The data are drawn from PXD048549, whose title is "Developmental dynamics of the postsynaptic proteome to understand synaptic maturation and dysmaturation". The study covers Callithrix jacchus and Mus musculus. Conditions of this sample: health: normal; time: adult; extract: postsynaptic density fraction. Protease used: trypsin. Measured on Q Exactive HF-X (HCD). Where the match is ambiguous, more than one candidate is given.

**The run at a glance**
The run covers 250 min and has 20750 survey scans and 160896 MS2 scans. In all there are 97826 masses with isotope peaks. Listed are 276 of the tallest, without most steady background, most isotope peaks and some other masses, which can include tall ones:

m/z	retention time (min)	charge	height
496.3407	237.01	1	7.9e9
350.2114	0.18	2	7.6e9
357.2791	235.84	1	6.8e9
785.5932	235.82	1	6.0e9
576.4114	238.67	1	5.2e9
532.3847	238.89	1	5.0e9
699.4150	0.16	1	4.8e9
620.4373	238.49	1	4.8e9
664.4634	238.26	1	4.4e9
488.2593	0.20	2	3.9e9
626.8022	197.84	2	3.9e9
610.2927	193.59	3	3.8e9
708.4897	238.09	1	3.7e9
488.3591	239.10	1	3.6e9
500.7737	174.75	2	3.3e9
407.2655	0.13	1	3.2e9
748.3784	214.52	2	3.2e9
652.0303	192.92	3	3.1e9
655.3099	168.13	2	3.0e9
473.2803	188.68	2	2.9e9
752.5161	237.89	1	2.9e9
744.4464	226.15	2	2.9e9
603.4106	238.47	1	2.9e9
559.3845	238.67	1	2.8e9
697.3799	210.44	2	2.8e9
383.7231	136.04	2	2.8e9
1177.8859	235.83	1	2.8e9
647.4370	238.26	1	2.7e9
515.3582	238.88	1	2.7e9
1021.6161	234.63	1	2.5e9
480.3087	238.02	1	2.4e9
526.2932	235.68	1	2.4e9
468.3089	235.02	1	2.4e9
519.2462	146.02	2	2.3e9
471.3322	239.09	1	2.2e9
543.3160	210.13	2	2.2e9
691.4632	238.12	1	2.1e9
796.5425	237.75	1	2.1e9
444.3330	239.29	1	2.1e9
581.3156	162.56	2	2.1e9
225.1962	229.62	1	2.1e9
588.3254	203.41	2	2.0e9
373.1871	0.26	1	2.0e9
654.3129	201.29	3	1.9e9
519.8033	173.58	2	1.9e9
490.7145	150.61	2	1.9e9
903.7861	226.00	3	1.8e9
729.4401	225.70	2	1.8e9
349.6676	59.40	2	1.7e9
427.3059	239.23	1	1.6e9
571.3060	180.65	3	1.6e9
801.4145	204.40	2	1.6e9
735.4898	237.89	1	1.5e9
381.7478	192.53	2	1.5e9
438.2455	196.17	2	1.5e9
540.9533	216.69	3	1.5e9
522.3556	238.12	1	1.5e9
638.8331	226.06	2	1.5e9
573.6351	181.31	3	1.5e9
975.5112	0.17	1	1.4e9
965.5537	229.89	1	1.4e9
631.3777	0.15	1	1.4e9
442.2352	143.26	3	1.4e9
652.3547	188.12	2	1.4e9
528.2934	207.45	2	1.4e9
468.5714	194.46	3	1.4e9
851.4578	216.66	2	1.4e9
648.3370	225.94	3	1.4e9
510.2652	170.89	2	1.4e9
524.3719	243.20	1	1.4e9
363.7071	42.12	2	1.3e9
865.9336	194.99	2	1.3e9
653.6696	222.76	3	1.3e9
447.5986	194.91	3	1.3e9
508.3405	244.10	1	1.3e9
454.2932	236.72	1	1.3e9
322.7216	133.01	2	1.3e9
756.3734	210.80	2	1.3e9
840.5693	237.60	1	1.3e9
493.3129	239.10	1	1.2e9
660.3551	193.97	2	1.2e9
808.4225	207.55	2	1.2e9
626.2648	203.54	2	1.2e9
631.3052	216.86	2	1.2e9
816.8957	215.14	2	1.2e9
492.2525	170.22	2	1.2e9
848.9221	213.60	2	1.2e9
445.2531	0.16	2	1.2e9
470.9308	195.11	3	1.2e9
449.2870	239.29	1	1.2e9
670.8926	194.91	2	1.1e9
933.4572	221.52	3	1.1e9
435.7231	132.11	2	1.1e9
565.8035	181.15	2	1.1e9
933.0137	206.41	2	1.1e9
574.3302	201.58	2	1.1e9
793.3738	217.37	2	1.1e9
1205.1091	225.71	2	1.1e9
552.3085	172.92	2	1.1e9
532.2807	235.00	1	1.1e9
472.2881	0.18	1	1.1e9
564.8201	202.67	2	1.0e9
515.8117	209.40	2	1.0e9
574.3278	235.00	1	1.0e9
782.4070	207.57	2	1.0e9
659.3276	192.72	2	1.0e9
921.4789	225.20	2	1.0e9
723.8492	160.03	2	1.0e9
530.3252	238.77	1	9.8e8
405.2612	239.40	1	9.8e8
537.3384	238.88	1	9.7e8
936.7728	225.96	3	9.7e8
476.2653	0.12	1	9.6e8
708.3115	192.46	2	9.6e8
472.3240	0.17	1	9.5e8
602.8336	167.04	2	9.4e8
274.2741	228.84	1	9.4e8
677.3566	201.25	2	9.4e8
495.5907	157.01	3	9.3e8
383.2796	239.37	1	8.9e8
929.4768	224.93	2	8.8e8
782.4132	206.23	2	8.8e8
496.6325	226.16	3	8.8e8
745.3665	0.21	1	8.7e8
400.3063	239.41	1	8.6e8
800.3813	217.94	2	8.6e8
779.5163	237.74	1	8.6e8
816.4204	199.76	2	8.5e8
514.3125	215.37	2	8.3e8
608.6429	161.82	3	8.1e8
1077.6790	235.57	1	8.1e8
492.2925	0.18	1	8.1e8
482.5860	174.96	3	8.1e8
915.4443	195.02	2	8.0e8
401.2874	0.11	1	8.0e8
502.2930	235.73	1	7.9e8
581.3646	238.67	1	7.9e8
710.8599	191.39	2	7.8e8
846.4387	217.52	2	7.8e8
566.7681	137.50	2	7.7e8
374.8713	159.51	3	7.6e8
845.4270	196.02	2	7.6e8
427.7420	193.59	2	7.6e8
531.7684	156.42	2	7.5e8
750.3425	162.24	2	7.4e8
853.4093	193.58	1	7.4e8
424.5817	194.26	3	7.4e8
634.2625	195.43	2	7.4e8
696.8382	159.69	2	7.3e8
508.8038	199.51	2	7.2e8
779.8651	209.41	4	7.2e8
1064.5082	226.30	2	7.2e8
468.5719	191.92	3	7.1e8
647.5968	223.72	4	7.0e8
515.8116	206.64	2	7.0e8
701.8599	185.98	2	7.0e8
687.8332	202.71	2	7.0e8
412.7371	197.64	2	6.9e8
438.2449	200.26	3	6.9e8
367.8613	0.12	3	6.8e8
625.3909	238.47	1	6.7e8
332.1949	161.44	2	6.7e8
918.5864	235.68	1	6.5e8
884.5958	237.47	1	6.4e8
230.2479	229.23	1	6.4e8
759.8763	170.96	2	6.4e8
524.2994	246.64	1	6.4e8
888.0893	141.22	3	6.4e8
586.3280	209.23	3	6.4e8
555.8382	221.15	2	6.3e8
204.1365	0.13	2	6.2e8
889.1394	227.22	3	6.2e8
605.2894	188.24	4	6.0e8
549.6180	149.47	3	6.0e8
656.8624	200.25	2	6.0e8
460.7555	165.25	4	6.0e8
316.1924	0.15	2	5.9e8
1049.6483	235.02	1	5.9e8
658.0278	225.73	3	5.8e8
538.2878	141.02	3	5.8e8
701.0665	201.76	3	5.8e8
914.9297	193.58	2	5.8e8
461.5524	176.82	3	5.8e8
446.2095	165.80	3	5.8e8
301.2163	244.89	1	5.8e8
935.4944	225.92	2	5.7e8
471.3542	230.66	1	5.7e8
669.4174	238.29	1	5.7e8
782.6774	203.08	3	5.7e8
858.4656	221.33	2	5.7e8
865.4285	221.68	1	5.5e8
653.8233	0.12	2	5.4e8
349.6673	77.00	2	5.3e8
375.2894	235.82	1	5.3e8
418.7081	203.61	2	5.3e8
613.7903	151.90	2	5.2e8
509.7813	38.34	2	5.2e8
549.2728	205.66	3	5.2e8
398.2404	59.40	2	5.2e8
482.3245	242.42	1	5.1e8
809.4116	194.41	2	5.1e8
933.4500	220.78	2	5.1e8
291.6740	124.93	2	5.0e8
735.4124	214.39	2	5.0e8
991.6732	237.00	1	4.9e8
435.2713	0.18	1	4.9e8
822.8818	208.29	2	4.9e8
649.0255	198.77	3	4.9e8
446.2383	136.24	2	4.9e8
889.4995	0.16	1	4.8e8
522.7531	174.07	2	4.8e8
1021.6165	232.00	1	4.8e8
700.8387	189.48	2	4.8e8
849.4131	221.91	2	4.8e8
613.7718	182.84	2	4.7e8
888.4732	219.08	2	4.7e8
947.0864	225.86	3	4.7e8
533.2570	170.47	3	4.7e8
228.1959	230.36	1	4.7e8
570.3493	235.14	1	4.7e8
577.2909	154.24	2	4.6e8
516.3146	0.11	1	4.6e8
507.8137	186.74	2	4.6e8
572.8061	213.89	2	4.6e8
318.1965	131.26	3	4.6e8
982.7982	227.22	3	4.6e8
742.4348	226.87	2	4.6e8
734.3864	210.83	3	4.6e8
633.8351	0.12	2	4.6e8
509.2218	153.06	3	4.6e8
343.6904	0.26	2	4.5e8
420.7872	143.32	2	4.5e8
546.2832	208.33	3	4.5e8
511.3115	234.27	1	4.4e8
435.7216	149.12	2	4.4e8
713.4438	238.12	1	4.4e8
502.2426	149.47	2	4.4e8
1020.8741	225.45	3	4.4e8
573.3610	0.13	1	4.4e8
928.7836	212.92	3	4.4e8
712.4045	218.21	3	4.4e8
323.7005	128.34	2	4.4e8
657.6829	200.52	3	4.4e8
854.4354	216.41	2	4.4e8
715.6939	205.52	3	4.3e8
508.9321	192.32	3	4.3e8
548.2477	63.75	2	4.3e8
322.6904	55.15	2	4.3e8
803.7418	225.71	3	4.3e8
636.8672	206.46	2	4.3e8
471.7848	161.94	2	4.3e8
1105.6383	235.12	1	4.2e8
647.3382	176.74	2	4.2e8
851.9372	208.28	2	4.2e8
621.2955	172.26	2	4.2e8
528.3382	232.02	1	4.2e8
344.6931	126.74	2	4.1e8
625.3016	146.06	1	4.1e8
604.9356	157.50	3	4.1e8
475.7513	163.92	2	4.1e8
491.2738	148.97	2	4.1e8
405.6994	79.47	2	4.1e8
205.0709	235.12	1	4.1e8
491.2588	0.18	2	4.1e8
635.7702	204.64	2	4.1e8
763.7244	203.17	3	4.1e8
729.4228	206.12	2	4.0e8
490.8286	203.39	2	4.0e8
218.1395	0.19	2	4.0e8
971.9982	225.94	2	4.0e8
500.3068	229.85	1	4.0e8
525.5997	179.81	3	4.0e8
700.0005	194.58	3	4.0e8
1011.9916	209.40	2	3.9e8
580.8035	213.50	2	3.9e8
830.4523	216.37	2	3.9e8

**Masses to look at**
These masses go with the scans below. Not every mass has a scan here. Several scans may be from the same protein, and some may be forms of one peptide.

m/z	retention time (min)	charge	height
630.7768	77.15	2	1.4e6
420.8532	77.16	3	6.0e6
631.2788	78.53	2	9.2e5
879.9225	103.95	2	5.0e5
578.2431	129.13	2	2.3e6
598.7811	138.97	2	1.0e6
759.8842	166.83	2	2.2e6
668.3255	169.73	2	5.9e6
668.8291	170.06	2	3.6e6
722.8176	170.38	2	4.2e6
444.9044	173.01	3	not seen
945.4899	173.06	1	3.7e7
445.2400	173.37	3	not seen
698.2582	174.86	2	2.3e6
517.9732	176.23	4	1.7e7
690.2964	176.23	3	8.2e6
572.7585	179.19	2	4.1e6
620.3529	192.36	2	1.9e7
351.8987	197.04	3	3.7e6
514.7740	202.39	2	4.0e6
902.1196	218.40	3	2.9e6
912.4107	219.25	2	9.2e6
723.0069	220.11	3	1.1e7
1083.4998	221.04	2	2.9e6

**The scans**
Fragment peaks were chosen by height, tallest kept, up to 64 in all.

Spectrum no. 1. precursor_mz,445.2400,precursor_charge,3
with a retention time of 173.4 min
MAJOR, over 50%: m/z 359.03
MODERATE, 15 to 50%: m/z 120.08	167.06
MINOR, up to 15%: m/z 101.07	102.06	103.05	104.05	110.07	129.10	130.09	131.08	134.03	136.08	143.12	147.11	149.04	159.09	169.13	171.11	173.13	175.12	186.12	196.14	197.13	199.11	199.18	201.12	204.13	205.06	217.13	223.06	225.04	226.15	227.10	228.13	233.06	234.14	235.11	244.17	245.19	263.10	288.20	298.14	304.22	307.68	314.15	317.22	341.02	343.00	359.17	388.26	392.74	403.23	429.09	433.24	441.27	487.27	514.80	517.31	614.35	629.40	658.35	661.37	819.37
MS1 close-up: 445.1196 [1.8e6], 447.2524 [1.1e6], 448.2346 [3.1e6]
Peptide: KMNLMTPEALGK at M+1
P(correct): 0.90
Peak labels: y1 +K 147.11, y2 +G 204.13, y3 +L 317.22, y4 +A 388.26, y6 +PE 614.35, y6^2 307.68, b4 487.27, y1-18 129.10, y1-17 130.09, y2-18 186.12, immonium E 102.06, immonium M 104.05

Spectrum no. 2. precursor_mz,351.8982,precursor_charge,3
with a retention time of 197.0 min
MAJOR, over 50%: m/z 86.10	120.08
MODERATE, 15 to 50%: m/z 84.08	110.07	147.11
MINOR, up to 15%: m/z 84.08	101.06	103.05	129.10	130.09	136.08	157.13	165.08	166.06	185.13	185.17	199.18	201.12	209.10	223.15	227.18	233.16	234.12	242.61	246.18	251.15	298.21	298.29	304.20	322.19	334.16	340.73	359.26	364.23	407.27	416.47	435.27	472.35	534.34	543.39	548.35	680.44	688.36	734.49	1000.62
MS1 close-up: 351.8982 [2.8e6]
Peptide: FIIHALLVK
P(correct): 0.99
Peak labels: y1 +K 147.11, y2 +V 246.18, y3 +L 359.26, y4 +L 472.35, y5 +A 543.39, y6 +H 680.44, y6^2 340.73, y1-18 129.10, y1-17 130.09, a2 233.16, AL-28 internal 157.13, AL internal 185.13, II-28 internal 199.18, HA internal 209.10, IH-28 internal 223.15, II internal 227.18, IH internal 251.15, ALL internal 298.21, IHA internal 322.19, IIH internal 364.23, IIHA internal 435.27, immonium K-17 84.08, immonium L/I 86.10, immonium H 110.07, immonium F 120.08

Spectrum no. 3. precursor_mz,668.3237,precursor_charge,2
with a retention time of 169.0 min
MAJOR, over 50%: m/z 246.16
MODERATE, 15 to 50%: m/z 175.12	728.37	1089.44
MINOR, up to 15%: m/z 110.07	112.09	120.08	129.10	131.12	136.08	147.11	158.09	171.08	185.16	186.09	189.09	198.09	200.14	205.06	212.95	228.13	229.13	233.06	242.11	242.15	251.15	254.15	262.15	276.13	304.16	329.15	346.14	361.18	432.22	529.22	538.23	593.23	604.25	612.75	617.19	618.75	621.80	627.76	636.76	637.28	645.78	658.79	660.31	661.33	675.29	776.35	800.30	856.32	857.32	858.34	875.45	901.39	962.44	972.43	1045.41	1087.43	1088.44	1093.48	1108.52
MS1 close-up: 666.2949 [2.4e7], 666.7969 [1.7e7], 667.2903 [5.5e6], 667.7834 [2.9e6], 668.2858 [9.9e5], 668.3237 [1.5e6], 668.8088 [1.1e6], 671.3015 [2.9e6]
Peptide: GQAGFFPSPGGASR
P(correct): 0.90
Peak labels: y1 +R 175.12, y2 +S 262.15, y8 728.37, b2 +GQ 186.09, a2 158.09, a3 229.13, immonium R-17 112.09, immonium F 120.08

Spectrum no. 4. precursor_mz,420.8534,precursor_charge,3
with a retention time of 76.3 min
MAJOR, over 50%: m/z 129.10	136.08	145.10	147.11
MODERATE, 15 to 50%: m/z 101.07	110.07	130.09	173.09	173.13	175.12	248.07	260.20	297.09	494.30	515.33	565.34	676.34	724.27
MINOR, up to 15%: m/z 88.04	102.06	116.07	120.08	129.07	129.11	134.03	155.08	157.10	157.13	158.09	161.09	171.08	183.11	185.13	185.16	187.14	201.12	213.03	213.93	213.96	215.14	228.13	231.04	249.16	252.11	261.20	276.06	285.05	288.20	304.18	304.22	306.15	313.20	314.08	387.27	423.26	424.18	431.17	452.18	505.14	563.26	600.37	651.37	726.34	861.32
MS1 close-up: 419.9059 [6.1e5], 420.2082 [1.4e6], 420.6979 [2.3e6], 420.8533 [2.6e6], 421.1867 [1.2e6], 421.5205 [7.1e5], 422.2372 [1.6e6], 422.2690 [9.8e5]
Peptide: TALNHC(cm)NLC(cm)R
P(correct): 0.98
Peak labels: y1 +R 175.12, y4 +NLC(cm) 563.26, y5 +C(cm) 724.27, y6 +H 861.32, y6^2 431.17, b2 +TA 173.09, y1-17 158.09, b2-18 155.08, a2 145.10, immonium H 110.07, immonium R 129.11

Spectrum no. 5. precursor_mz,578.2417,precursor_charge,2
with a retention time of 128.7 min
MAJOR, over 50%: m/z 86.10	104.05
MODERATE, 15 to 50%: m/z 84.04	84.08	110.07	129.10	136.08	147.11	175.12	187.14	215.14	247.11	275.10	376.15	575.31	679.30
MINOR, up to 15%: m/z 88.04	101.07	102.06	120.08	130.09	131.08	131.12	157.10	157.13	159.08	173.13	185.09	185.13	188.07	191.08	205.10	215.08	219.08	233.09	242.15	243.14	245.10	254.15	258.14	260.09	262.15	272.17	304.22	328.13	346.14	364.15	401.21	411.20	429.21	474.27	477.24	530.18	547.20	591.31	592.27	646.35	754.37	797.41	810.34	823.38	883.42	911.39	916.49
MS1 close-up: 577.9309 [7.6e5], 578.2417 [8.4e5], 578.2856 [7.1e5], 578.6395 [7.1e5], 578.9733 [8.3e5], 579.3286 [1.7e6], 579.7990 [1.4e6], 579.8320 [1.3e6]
Peptide: (ac)-AMTMSDSGASR
P(correct): 0.99
Peak labels: y1 +R 175.12, y2 +S 262.15, y5 +SGA 477.24, y6 +D 592.27, y7 +S 679.30, y8 +M 810.34, y9 +T 911.39, b2 +(ac)-AM 245.10, b3 +T 346.14, b3-18 328.13, DSG internal 260.09, immonium D 88.04, immonium M 104.05

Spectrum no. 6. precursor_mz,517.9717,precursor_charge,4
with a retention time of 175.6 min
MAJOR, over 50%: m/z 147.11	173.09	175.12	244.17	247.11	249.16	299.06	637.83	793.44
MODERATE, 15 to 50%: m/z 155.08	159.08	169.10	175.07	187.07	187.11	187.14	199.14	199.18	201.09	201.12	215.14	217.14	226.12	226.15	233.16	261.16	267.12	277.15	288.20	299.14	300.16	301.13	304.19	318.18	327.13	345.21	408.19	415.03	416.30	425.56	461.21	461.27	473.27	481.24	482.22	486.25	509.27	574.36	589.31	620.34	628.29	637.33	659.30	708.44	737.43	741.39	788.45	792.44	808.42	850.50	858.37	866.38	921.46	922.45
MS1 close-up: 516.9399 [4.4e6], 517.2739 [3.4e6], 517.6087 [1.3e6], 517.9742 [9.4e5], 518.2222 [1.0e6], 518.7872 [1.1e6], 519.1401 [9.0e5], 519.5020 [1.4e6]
Peptide: AEDSGEYHC(cm)VYHFASAPK
P(correct): 0.90
Peak labels: y1 +K 147.11, y2 +P 244.17, y5 +ASA 473.27, y6 +F 620.34, y11^2 659.30, b2 +AE 201.09, y2-18 226.15, a2 173.09
Probable second peptide in the scan: GELYIGGLSK, charge 2, m/z 518.79; its peaks: b2 187.07, b3 300.16, y5 461.27, y6 574.36, y8 850.50

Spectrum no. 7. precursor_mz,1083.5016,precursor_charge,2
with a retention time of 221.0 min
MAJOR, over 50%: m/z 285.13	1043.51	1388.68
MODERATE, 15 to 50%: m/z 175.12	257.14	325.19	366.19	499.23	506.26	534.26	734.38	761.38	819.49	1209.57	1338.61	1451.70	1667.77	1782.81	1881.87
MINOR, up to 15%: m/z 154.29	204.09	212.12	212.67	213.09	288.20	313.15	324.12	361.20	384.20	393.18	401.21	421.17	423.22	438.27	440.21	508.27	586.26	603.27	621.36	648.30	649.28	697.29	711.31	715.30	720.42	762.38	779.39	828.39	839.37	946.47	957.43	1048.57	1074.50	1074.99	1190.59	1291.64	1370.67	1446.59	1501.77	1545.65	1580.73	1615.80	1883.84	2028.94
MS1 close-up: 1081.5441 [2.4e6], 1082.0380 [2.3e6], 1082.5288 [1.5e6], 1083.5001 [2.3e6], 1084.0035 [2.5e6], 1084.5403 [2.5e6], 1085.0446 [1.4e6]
Peptide: HFVDSELEC(cm)NDVVLFWR
P(correct): 0.99
Peak labels: y1 +R 175.12, y2 +W 361.20, y3 +F 508.27, y4 +L 621.36, y5 +V 720.42, y6 +V 819.49, y8 +ND 1048.57, y9 +C(cm) 1209.57, y10 +E 1338.61, y11 +L 1451.70, y12 +E 1580.73, y13 +S 1667.77, y14 +D 1782.81, y15 +V 1881.87, y16 +F 2028.94, b2 +HF 285.13, b3 +V 384.20, b4 +D 499.23, b5 +S 586.26, b6 +E 715.30, b7 +L 828.39, b8 +E 957.43, b12 1446.59, b13 +V 1545.65, b3-18 366.19, b6-18 697.29, a2 257.14, parent-18^2 1074.50, parent-17^2 1074.99
Probable second peptide in the scan: EPDPLNLPTFPPDYGLPER, charge 2, m/z 1084.04; its peaks: y3 401.21, y6 734.38, b7 779.39, y9 1043.51, y12 1388.68, y13 1501.77, y14 1615.80

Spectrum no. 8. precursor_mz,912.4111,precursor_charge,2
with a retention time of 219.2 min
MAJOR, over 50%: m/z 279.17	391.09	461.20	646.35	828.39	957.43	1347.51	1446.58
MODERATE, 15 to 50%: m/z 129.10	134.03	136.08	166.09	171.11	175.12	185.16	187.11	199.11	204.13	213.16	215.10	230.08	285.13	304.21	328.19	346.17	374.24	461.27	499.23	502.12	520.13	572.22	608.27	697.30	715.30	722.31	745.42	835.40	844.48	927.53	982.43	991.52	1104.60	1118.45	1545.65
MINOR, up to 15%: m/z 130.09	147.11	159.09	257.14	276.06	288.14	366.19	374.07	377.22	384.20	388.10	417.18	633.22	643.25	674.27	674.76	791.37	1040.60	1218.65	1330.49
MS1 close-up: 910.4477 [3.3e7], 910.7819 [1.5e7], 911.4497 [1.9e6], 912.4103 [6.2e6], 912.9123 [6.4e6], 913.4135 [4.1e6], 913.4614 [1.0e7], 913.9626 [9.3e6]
Against scan 7, this peptide measures about 342.18 Da lighter. Recurring here: scan 7's b2, b3, b4, b6, b7, b8, b12 and b13. Moved by the same mass: that scan's y3 to 166.09 (y1 here).
Peptide: HFVDSELEC(cm)NDVVLF
P(correct): 0.99
Peak labels: y1 +F 166.09, y2 +L 279.17, b2 +HF 285.13, b3 +V 384.20, b4 +D 499.23, b6 +SE 715.30, b7 +L 828.39, b8 +E 957.43, b9 +C(cm) 1118.45, b11 +ND 1347.51, b11^2 674.27, b12 +V 1446.58, b13 +V 1545.65, b3-18 366.19, b6-18 697.30, b11-17 1330.49, a2 257.14, C(cm)ND internal 391.09, EC(cm)ND internal 520.13

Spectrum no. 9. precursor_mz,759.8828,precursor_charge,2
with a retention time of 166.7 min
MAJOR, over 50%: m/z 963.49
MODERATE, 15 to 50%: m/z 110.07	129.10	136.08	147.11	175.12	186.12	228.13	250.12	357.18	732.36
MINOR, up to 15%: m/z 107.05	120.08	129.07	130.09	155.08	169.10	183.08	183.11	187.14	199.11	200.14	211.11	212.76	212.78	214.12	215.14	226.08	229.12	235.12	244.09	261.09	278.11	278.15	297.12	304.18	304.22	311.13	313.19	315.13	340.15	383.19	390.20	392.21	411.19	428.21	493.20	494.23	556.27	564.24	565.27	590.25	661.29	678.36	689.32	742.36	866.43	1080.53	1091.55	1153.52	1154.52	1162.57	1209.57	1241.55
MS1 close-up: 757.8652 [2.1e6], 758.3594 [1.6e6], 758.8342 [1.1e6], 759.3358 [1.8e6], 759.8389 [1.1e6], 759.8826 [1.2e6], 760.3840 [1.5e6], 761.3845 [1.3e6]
Peptide: LNEAQPSTIATSMR
P(correct): 0.99
Peak labels: y1 +R 175.12, y4 +TSM 494.23, y5 +A 565.27, y6 +I 678.36, y8 +ST 866.43, y9 +P 963.49, y10 +Q 1091.55, y11 +A 1162.57, b2 +LN 228.13, b3 +E 357.18, b4 +A 428.21, b5 +Q 556.27, b2-17 211.11, b3-17 340.15, b4-17 411.19, a2 200.14, NEA-18 internal 297.12, NEA internal 315.13

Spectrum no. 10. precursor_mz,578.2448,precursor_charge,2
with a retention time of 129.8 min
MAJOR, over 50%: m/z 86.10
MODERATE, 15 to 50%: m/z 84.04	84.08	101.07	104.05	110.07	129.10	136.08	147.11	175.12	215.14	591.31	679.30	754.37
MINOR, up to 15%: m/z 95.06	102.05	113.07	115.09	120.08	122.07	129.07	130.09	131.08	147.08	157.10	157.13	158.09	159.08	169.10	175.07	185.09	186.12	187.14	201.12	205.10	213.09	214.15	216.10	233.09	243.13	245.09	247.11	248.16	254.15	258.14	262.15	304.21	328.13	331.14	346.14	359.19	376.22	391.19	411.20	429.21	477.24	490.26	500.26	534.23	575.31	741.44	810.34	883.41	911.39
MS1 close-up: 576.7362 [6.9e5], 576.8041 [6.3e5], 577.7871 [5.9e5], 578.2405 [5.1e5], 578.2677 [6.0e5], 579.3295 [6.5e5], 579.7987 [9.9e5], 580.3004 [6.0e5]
Same precursor as scan 5. The peaks in common include that scan's b2, b3, y1, y2, y5, y7, y8 and y9.
Peptide: (ac)-AMTMSDSGASR
P(correct): 0.99
Peak labels: y1 +R 175.12, y2 +S 262.15, y5 +SGA 477.24, y7 +SD 679.30, y8 +M 810.34, y9 +T 911.39, b2 +(ac)-AM 245.09, b3 +T 346.14, y1-17 158.09, b3-18 328.13, SGA internal 216.10, immonium M 104.05
Probable second peptide in the scan: GTIEYTVESR, charge 2, m/z 577.79; its peaks: b2 159.08, y3 391.19, y4 490.26, y5 591.31, y6 754.37, y7 883.41

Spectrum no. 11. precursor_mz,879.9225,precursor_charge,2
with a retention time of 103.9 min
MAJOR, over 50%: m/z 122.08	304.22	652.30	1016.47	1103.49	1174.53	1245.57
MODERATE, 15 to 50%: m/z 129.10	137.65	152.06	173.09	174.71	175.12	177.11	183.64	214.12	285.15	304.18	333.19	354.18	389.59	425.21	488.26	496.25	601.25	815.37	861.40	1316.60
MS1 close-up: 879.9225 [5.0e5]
Peptide: AAAAGTAAASGGEEGVGGAGAR
P(correct): 0.90
Peak labels: y1 +R 175.12, y6 488.26, y12 1016.47, y13 +S 1103.49, y14 +A 1174.53, y15 +A 1245.57, y16 +A 1316.60, b3 +AAA 214.12, b4 +A 285.15, b6-18 425.21, b7-18 496.25, TA internal 173.09

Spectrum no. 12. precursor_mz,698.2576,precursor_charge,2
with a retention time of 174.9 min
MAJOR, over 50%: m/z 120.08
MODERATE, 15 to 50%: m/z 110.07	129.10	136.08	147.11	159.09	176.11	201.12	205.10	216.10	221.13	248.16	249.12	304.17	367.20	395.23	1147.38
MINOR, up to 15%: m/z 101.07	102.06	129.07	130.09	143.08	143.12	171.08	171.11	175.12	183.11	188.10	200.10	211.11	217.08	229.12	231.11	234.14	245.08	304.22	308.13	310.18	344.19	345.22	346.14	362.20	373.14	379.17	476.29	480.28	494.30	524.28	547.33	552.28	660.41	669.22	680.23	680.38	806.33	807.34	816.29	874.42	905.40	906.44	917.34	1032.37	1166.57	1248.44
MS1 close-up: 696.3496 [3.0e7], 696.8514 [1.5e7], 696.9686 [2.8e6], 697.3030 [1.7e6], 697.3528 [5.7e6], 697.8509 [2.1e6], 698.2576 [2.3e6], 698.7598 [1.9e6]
Peptide: FTDDTFC(cm)EAC(cm)K
P(correct): 0.99
Peak labels: y1 +K 147.11, y2 +C(cm) 308.13, y3 +A 379.17, y5 +C(cm)E 669.22, y6 +F 816.29, y7 +T 917.34, y8 +D 1032.37, y9 +D 1147.38, y10 +T 1248.44, b2 +FT 249.12, y1-18 129.10, y1-17 130.09, b2-18 231.11, b3-18 346.14, a2 221.13, immonium E 102.06, immonium F 120.08

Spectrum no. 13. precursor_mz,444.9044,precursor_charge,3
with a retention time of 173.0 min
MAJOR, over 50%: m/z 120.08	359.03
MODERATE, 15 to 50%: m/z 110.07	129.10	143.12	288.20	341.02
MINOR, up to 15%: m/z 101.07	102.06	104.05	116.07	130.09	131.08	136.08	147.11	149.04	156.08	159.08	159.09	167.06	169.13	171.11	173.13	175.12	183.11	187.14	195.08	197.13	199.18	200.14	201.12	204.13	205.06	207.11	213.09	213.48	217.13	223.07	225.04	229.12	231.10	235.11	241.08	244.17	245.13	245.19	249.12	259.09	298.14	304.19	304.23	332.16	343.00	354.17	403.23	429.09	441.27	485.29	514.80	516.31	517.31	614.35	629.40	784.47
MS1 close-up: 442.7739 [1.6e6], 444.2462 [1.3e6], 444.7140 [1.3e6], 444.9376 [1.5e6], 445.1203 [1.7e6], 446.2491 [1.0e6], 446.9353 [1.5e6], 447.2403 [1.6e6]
Peptide: KMNLMTPEALGK
P(correct): 0.40
Peak labels: y1 +K 147.11, y2 +G 204.13, y5 +EAL 517.31, y6 +P 614.35, y1-18 129.10, y1-17 130.09, immonium E 102.06, immonium M 104.05

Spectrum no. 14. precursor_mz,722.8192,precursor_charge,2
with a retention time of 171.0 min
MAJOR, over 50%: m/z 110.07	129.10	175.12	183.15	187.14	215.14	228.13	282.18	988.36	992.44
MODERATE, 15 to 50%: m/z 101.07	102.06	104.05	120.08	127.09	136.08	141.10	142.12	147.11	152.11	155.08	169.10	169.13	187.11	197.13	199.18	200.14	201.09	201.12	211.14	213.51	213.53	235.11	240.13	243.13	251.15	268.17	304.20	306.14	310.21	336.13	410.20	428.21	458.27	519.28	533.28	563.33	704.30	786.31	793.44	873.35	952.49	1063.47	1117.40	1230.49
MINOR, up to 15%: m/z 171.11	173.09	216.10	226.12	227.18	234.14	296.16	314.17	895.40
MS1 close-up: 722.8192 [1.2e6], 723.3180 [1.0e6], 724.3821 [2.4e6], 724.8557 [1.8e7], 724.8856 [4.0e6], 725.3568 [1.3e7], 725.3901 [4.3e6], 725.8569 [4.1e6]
Peptide: LTLEDSGTYEC(cm)R
P(correct): 0.99
Peak labels: y1 +R 175.12, y2 +C(cm) 336.13, y6 786.31, y7 +S 873.35, y8 +D 988.36, y9 +E 1117.40, y10 +L 1230.49, b2 +LT 215.14, b2-18 197.13, b3-18 310.21, a2 187.14, immonium E 102.06, immonium Y 136.08

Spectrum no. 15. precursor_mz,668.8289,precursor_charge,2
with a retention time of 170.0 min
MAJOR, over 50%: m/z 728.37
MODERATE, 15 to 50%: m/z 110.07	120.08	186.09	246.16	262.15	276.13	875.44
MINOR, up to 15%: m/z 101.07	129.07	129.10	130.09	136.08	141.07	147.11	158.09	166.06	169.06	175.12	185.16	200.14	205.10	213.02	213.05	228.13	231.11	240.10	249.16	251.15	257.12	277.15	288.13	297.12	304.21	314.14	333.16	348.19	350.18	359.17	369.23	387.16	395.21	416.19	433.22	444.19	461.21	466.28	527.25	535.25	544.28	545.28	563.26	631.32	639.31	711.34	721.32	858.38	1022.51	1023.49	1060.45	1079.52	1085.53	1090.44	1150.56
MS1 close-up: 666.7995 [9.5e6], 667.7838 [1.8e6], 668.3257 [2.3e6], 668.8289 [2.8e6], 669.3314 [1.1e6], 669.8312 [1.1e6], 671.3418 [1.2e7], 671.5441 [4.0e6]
Peptide: GQAGFFPSPGGASR at M+1
P(correct): 0.99
Peak labels: y1 +R 175.12, y2 +S 262.15, y6 544.28, y7 +S 631.32, y8 +P 728.37, y9 +F 875.44, y10 +F 1022.51, y11 +G 1079.52, y12 +A 1150.56, b2 +GQ 186.09, b3 +A 257.12, b4 +G 314.14, b5 +F 461.21, y6-17 527.25, y8-17 711.34, b2-17 169.06, b3-17 240.10, b4-17 297.12, b5-17 444.19, a2 158.09, a5 433.22, AG internal 129.07, GF internal 205.10, AGF internal 276.13, immonium Q 101.07, immonium F 120.08

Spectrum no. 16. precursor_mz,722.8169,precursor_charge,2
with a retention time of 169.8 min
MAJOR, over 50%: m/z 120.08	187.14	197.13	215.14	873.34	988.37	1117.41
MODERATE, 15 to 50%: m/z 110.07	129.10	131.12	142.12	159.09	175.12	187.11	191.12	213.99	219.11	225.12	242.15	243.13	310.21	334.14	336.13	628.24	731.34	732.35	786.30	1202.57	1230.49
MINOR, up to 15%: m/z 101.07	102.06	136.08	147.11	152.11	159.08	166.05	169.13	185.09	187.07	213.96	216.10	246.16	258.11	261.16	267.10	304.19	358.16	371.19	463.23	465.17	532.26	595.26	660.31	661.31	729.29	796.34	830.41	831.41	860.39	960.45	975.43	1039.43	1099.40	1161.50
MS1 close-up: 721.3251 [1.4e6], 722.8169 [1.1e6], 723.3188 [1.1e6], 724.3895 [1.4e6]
The same precursor as scan 14. Shared peaks include that scan's b2, y1, y2, y6, y7, y8, y9 and y10.
Peptide: LTLEDSGTYEC(cm)R
P(correct): 0.99
Peak labels: y1 +R 175.12, y2 +C(cm) 336.13, y3 +E 465.17, y4 +Y 628.24, y5 +T 729.29, y6 +G 786.30, y7 +S 873.34, y8 +D 988.37, y9 +E 1117.41, y10 +L 1230.49, b2 +LT 215.14, y9-18 1099.40, b2-18 197.13, b3-18 310.21, a2 187.14, GT internal 159.08, LE-18 internal 225.12, LE internal 243.13, LED internal 358.16, immonium E 102.06, immonium Y 136.08

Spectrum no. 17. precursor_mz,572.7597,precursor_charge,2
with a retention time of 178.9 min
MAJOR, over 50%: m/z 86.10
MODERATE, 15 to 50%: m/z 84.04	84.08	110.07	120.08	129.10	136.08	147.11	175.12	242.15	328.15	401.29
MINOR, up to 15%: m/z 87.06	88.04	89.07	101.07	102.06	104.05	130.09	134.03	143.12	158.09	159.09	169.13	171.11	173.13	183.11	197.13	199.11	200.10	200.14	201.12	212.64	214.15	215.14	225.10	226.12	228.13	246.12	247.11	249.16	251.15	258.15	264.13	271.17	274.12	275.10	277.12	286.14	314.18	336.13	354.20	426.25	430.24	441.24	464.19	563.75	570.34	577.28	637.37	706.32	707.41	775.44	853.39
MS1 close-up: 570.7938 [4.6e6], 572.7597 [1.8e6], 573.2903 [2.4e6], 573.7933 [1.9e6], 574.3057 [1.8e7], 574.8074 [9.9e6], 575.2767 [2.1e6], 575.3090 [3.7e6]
Peptide: QYFELQC(cm)R
P(correct): 0.99
Peak labels: y1 +R 175.12, y2 +C(cm) 336.13, y3 +Q 464.19, y4 +L 577.28, y5 +E 706.32, y6 +F 853.39, y1-17 158.09, b2-18 274.12, b2-17 275.10, a1 101.07, a2 264.13, parent-18^2 563.75, immonium E-18 84.04, immonium L/I 86.10, immonium E 102.06, immonium F 120.08, immonium Y 136.08

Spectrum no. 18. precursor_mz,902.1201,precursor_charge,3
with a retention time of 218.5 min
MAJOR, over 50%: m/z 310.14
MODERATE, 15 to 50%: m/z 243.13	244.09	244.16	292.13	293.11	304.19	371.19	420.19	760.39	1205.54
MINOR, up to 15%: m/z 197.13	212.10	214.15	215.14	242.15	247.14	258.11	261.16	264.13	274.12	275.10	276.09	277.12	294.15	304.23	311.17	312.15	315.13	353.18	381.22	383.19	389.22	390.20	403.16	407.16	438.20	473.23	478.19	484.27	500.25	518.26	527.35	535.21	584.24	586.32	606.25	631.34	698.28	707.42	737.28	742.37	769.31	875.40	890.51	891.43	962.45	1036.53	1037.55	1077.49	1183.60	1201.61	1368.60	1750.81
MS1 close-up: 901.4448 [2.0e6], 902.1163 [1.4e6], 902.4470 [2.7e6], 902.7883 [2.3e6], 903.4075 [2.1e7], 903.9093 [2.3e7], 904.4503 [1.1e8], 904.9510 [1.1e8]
Peptide: QTVADQVLVGSYC(cm)VFSNQGGLVHPK
P(correct): 0.90
Peak labels: y2 +PK 244.16, y3 +H 381.22, y7 707.42, y11 1183.60, y16 1750.81, b7 742.37, b2-18 212.10, b3-18 311.17, b3-17 312.15, b4-17 383.19

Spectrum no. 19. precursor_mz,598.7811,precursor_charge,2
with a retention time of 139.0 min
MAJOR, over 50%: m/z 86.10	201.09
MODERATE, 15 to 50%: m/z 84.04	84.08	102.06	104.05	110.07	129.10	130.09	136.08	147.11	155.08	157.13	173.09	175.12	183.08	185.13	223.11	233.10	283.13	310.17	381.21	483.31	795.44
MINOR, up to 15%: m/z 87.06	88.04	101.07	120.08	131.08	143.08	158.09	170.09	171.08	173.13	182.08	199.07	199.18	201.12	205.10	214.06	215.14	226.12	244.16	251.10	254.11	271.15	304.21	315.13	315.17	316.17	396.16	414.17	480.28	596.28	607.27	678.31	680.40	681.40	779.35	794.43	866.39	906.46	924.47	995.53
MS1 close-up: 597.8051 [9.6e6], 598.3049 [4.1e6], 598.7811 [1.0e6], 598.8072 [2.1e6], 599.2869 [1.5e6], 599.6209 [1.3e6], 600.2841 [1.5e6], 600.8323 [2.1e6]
Peptide: ESLSTAAEC(cm)VK at M+1
P(correct): 0.90
Peak labels: y1 +K 147.11, y5 607.27, y6 +A 678.31, y7 +T 779.35, y8 +S 866.39, y1-18 129.10, y1-17 130.09, b2-18 199.07, a1 102.06, immonium E-18 84.04, immonium K-17 84.08, immonium L/I 86.10

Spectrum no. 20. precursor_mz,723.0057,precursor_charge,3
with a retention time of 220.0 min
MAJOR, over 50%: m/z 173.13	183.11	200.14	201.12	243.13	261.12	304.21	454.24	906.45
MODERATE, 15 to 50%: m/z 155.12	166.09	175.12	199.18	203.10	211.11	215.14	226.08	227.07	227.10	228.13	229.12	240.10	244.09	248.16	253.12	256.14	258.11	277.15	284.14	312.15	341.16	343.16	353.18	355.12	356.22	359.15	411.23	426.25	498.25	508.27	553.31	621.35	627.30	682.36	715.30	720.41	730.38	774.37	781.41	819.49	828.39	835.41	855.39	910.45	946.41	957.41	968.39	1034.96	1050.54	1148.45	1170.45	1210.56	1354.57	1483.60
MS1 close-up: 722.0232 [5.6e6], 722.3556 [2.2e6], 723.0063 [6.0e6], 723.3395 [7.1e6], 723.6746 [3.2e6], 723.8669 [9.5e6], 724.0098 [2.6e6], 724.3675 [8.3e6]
Peptide: HFVDSELEC(cm)NDVVLFWR at M+1
P(correct): 0.85
Peak labels: y1 +R 175.12, y3 +FW 508.27, y4 +L 621.35, y5 +V 720.41, y6 +V 819.49, b6 715.30, b7 +L 828.39, b8 +E 957.41

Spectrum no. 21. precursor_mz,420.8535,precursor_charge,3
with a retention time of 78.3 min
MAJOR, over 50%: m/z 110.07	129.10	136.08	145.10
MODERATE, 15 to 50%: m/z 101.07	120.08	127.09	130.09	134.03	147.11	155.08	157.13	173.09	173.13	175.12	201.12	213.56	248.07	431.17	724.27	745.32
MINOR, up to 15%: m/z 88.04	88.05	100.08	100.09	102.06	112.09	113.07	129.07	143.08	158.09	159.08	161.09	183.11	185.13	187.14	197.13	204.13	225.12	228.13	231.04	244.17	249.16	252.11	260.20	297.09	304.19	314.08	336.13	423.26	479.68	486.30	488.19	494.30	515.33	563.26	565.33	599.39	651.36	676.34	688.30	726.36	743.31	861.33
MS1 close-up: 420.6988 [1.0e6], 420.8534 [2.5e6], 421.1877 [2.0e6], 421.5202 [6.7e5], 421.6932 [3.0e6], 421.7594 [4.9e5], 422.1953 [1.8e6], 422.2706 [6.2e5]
The same precursor as scan 4, but 2 min later. Shared peaks include scan 4's b2, y1, y4, y5, y6 and y6^2.
Peptide: TALNHC(cm)NLC(cm)R
P(correct): 0.99
Peak labels: y1 +R 175.12, y2 +C(cm) 336.13, y4 +NL 563.26, y5 +C(cm) 724.27, y6 +H 861.33, y6^2 431.17, y7^2 +N 488.19, b2 +TA 173.09, y1-17 158.09, y7-17^2 479.68, b2-18 155.08, a2 145.10, immonium H 110.07, immonium R-17 112.09

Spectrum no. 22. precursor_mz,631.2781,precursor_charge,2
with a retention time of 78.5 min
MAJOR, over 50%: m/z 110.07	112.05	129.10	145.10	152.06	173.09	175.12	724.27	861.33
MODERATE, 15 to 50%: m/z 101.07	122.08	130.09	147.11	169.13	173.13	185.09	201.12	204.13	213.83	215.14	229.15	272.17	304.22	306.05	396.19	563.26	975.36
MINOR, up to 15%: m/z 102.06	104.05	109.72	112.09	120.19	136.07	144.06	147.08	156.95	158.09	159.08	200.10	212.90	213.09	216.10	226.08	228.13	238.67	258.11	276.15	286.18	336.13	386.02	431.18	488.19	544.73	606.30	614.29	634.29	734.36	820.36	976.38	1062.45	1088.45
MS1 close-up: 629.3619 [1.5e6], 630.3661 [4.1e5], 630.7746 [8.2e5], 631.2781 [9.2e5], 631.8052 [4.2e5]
Peptide: TALNHC(cm)NLC(cm)R at M+1
P(correct): 0.99
Peak labels: y1 +R 175.12, y2 +C(cm) 336.13, y4 +NL 563.26, y5 +C(cm) 724.27, y6 +H 861.33, y6^2 431.18, y7 +N 975.36, y7^2 488.19, y8 +L 1088.45, y8^2 544.73, b2 +TA 173.09, b3 +L 286.18, y1-17 158.09, a2 145.10, immonium H 110.07, immonium R-17 112.09

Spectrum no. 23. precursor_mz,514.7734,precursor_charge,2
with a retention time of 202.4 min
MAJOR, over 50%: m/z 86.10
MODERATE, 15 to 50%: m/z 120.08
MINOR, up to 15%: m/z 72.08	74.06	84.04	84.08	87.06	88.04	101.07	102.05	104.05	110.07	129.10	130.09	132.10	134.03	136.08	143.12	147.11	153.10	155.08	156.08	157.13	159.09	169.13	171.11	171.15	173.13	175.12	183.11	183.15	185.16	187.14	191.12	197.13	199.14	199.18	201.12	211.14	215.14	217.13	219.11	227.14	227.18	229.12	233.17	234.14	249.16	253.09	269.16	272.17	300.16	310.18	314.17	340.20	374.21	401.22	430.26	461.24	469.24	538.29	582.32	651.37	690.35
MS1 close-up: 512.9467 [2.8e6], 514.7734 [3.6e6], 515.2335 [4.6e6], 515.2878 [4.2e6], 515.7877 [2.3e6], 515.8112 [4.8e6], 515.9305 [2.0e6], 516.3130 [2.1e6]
Peptide: LDAFIEALH
P(correct): 0.90
Peak labels: y1 +H 156.08, y2 +L 269.16, y3 +A 340.20, y4 +E 469.24, y5 +I 582.32, b2 +LD 229.12, b3 +A 300.16, a2 201.12, AF-28 internal 191.12, AF internal 219.11, IEA internal 314.17, AFIE internal 461.24, immonium E-18 84.04, immonium L/I 86.10, immonium D 88.04, immonium E 102.05, immonium H 110.07, immonium F 120.08

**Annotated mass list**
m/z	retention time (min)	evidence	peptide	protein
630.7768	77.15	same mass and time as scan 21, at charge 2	TALNHC(cm)NLC(cm)R	OPA1
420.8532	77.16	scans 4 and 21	TALNHC(cm)NLC(cm)R	OPA1
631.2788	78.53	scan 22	TALNHC(cm)NLC(cm)R at M+1	OPA1
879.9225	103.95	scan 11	AAAAGTAAASGGEEGVGGAGAR	EXOC8
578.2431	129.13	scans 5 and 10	(ac)-AMTMSDSGASR	EXOC8
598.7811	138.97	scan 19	ESLSTAAEC(cm)VK at M+1	EXOC8
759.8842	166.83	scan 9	LNEAQPSTIATSMR	EIF6
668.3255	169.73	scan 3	GQAGFFPSPGGASR	EXOC8
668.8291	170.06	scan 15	GQAGFFPSPGGASR at M+1	EXOC8
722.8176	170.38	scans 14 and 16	LTLEDSGTYEC(cm)R	NPTN
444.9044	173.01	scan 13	KMNLMTPEALGK (only a guess)	EXOC8, if the peptide is right
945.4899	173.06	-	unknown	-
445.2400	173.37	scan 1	KMNLMTPEALGK at M+1	EXOC8
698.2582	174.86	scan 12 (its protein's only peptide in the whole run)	FTDDTFC(cm)EAC(cm)K	Rab12 (rests on one peptide)
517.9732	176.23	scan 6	AEDSGEYHC(cm)VYHFASAPK	NPTN
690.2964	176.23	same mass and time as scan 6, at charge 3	AEDSGEYHC(cm)VYHFASAPK	NPTN
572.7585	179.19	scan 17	QYFELQC(cm)R	TAOK2
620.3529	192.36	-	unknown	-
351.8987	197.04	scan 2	FIIHALLVK	EXOC8
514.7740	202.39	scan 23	LDAFIEALH	OPA1
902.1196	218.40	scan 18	QTVADQVLVGSYC(cm)VFSNQGGLVHPK	EIF6
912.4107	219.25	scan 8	HFVDSELEC(cm)NDVVLF	OPA1
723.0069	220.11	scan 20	HFVDSELEC(cm)NDVVLFWR at M+1	OPA1
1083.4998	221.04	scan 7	HFVDSELEC(cm)NDVVLFWR	OPA1

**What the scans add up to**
- Scans 1, 2, 3, 5, 10, 11, 15 and 19: 6 peptides of Exocyst complex component 8 (EXOC8, U3AW65). These scans cover residues 2-12, 109-130, 135-148, 513-523, 541-549 and 577-588 of its 725 residues. Scan 13 may belong here too.
- Scans 4, 7, 8, 20, 21, 22 and 23: 4 peptides of Dynamin-like GTPase OPA1, mitochondrial (OPA1, U3E780). These scans cover residues 885-894, 903-919 and 986-994 of its 997 residues.
- Scans 6, 14 and 16: 2 peptides of Neuroplastin (NPTN, F6PJT0). These scans cover residues 106-117 and 210-227 of its 398 residues.
- Scans 9 and 18: 2 peptides of Eukaryotic translation initiation factor 6 (EIF6, B0KWL6). These scans cover residues 140-164 and 224-237 of its 245 residues.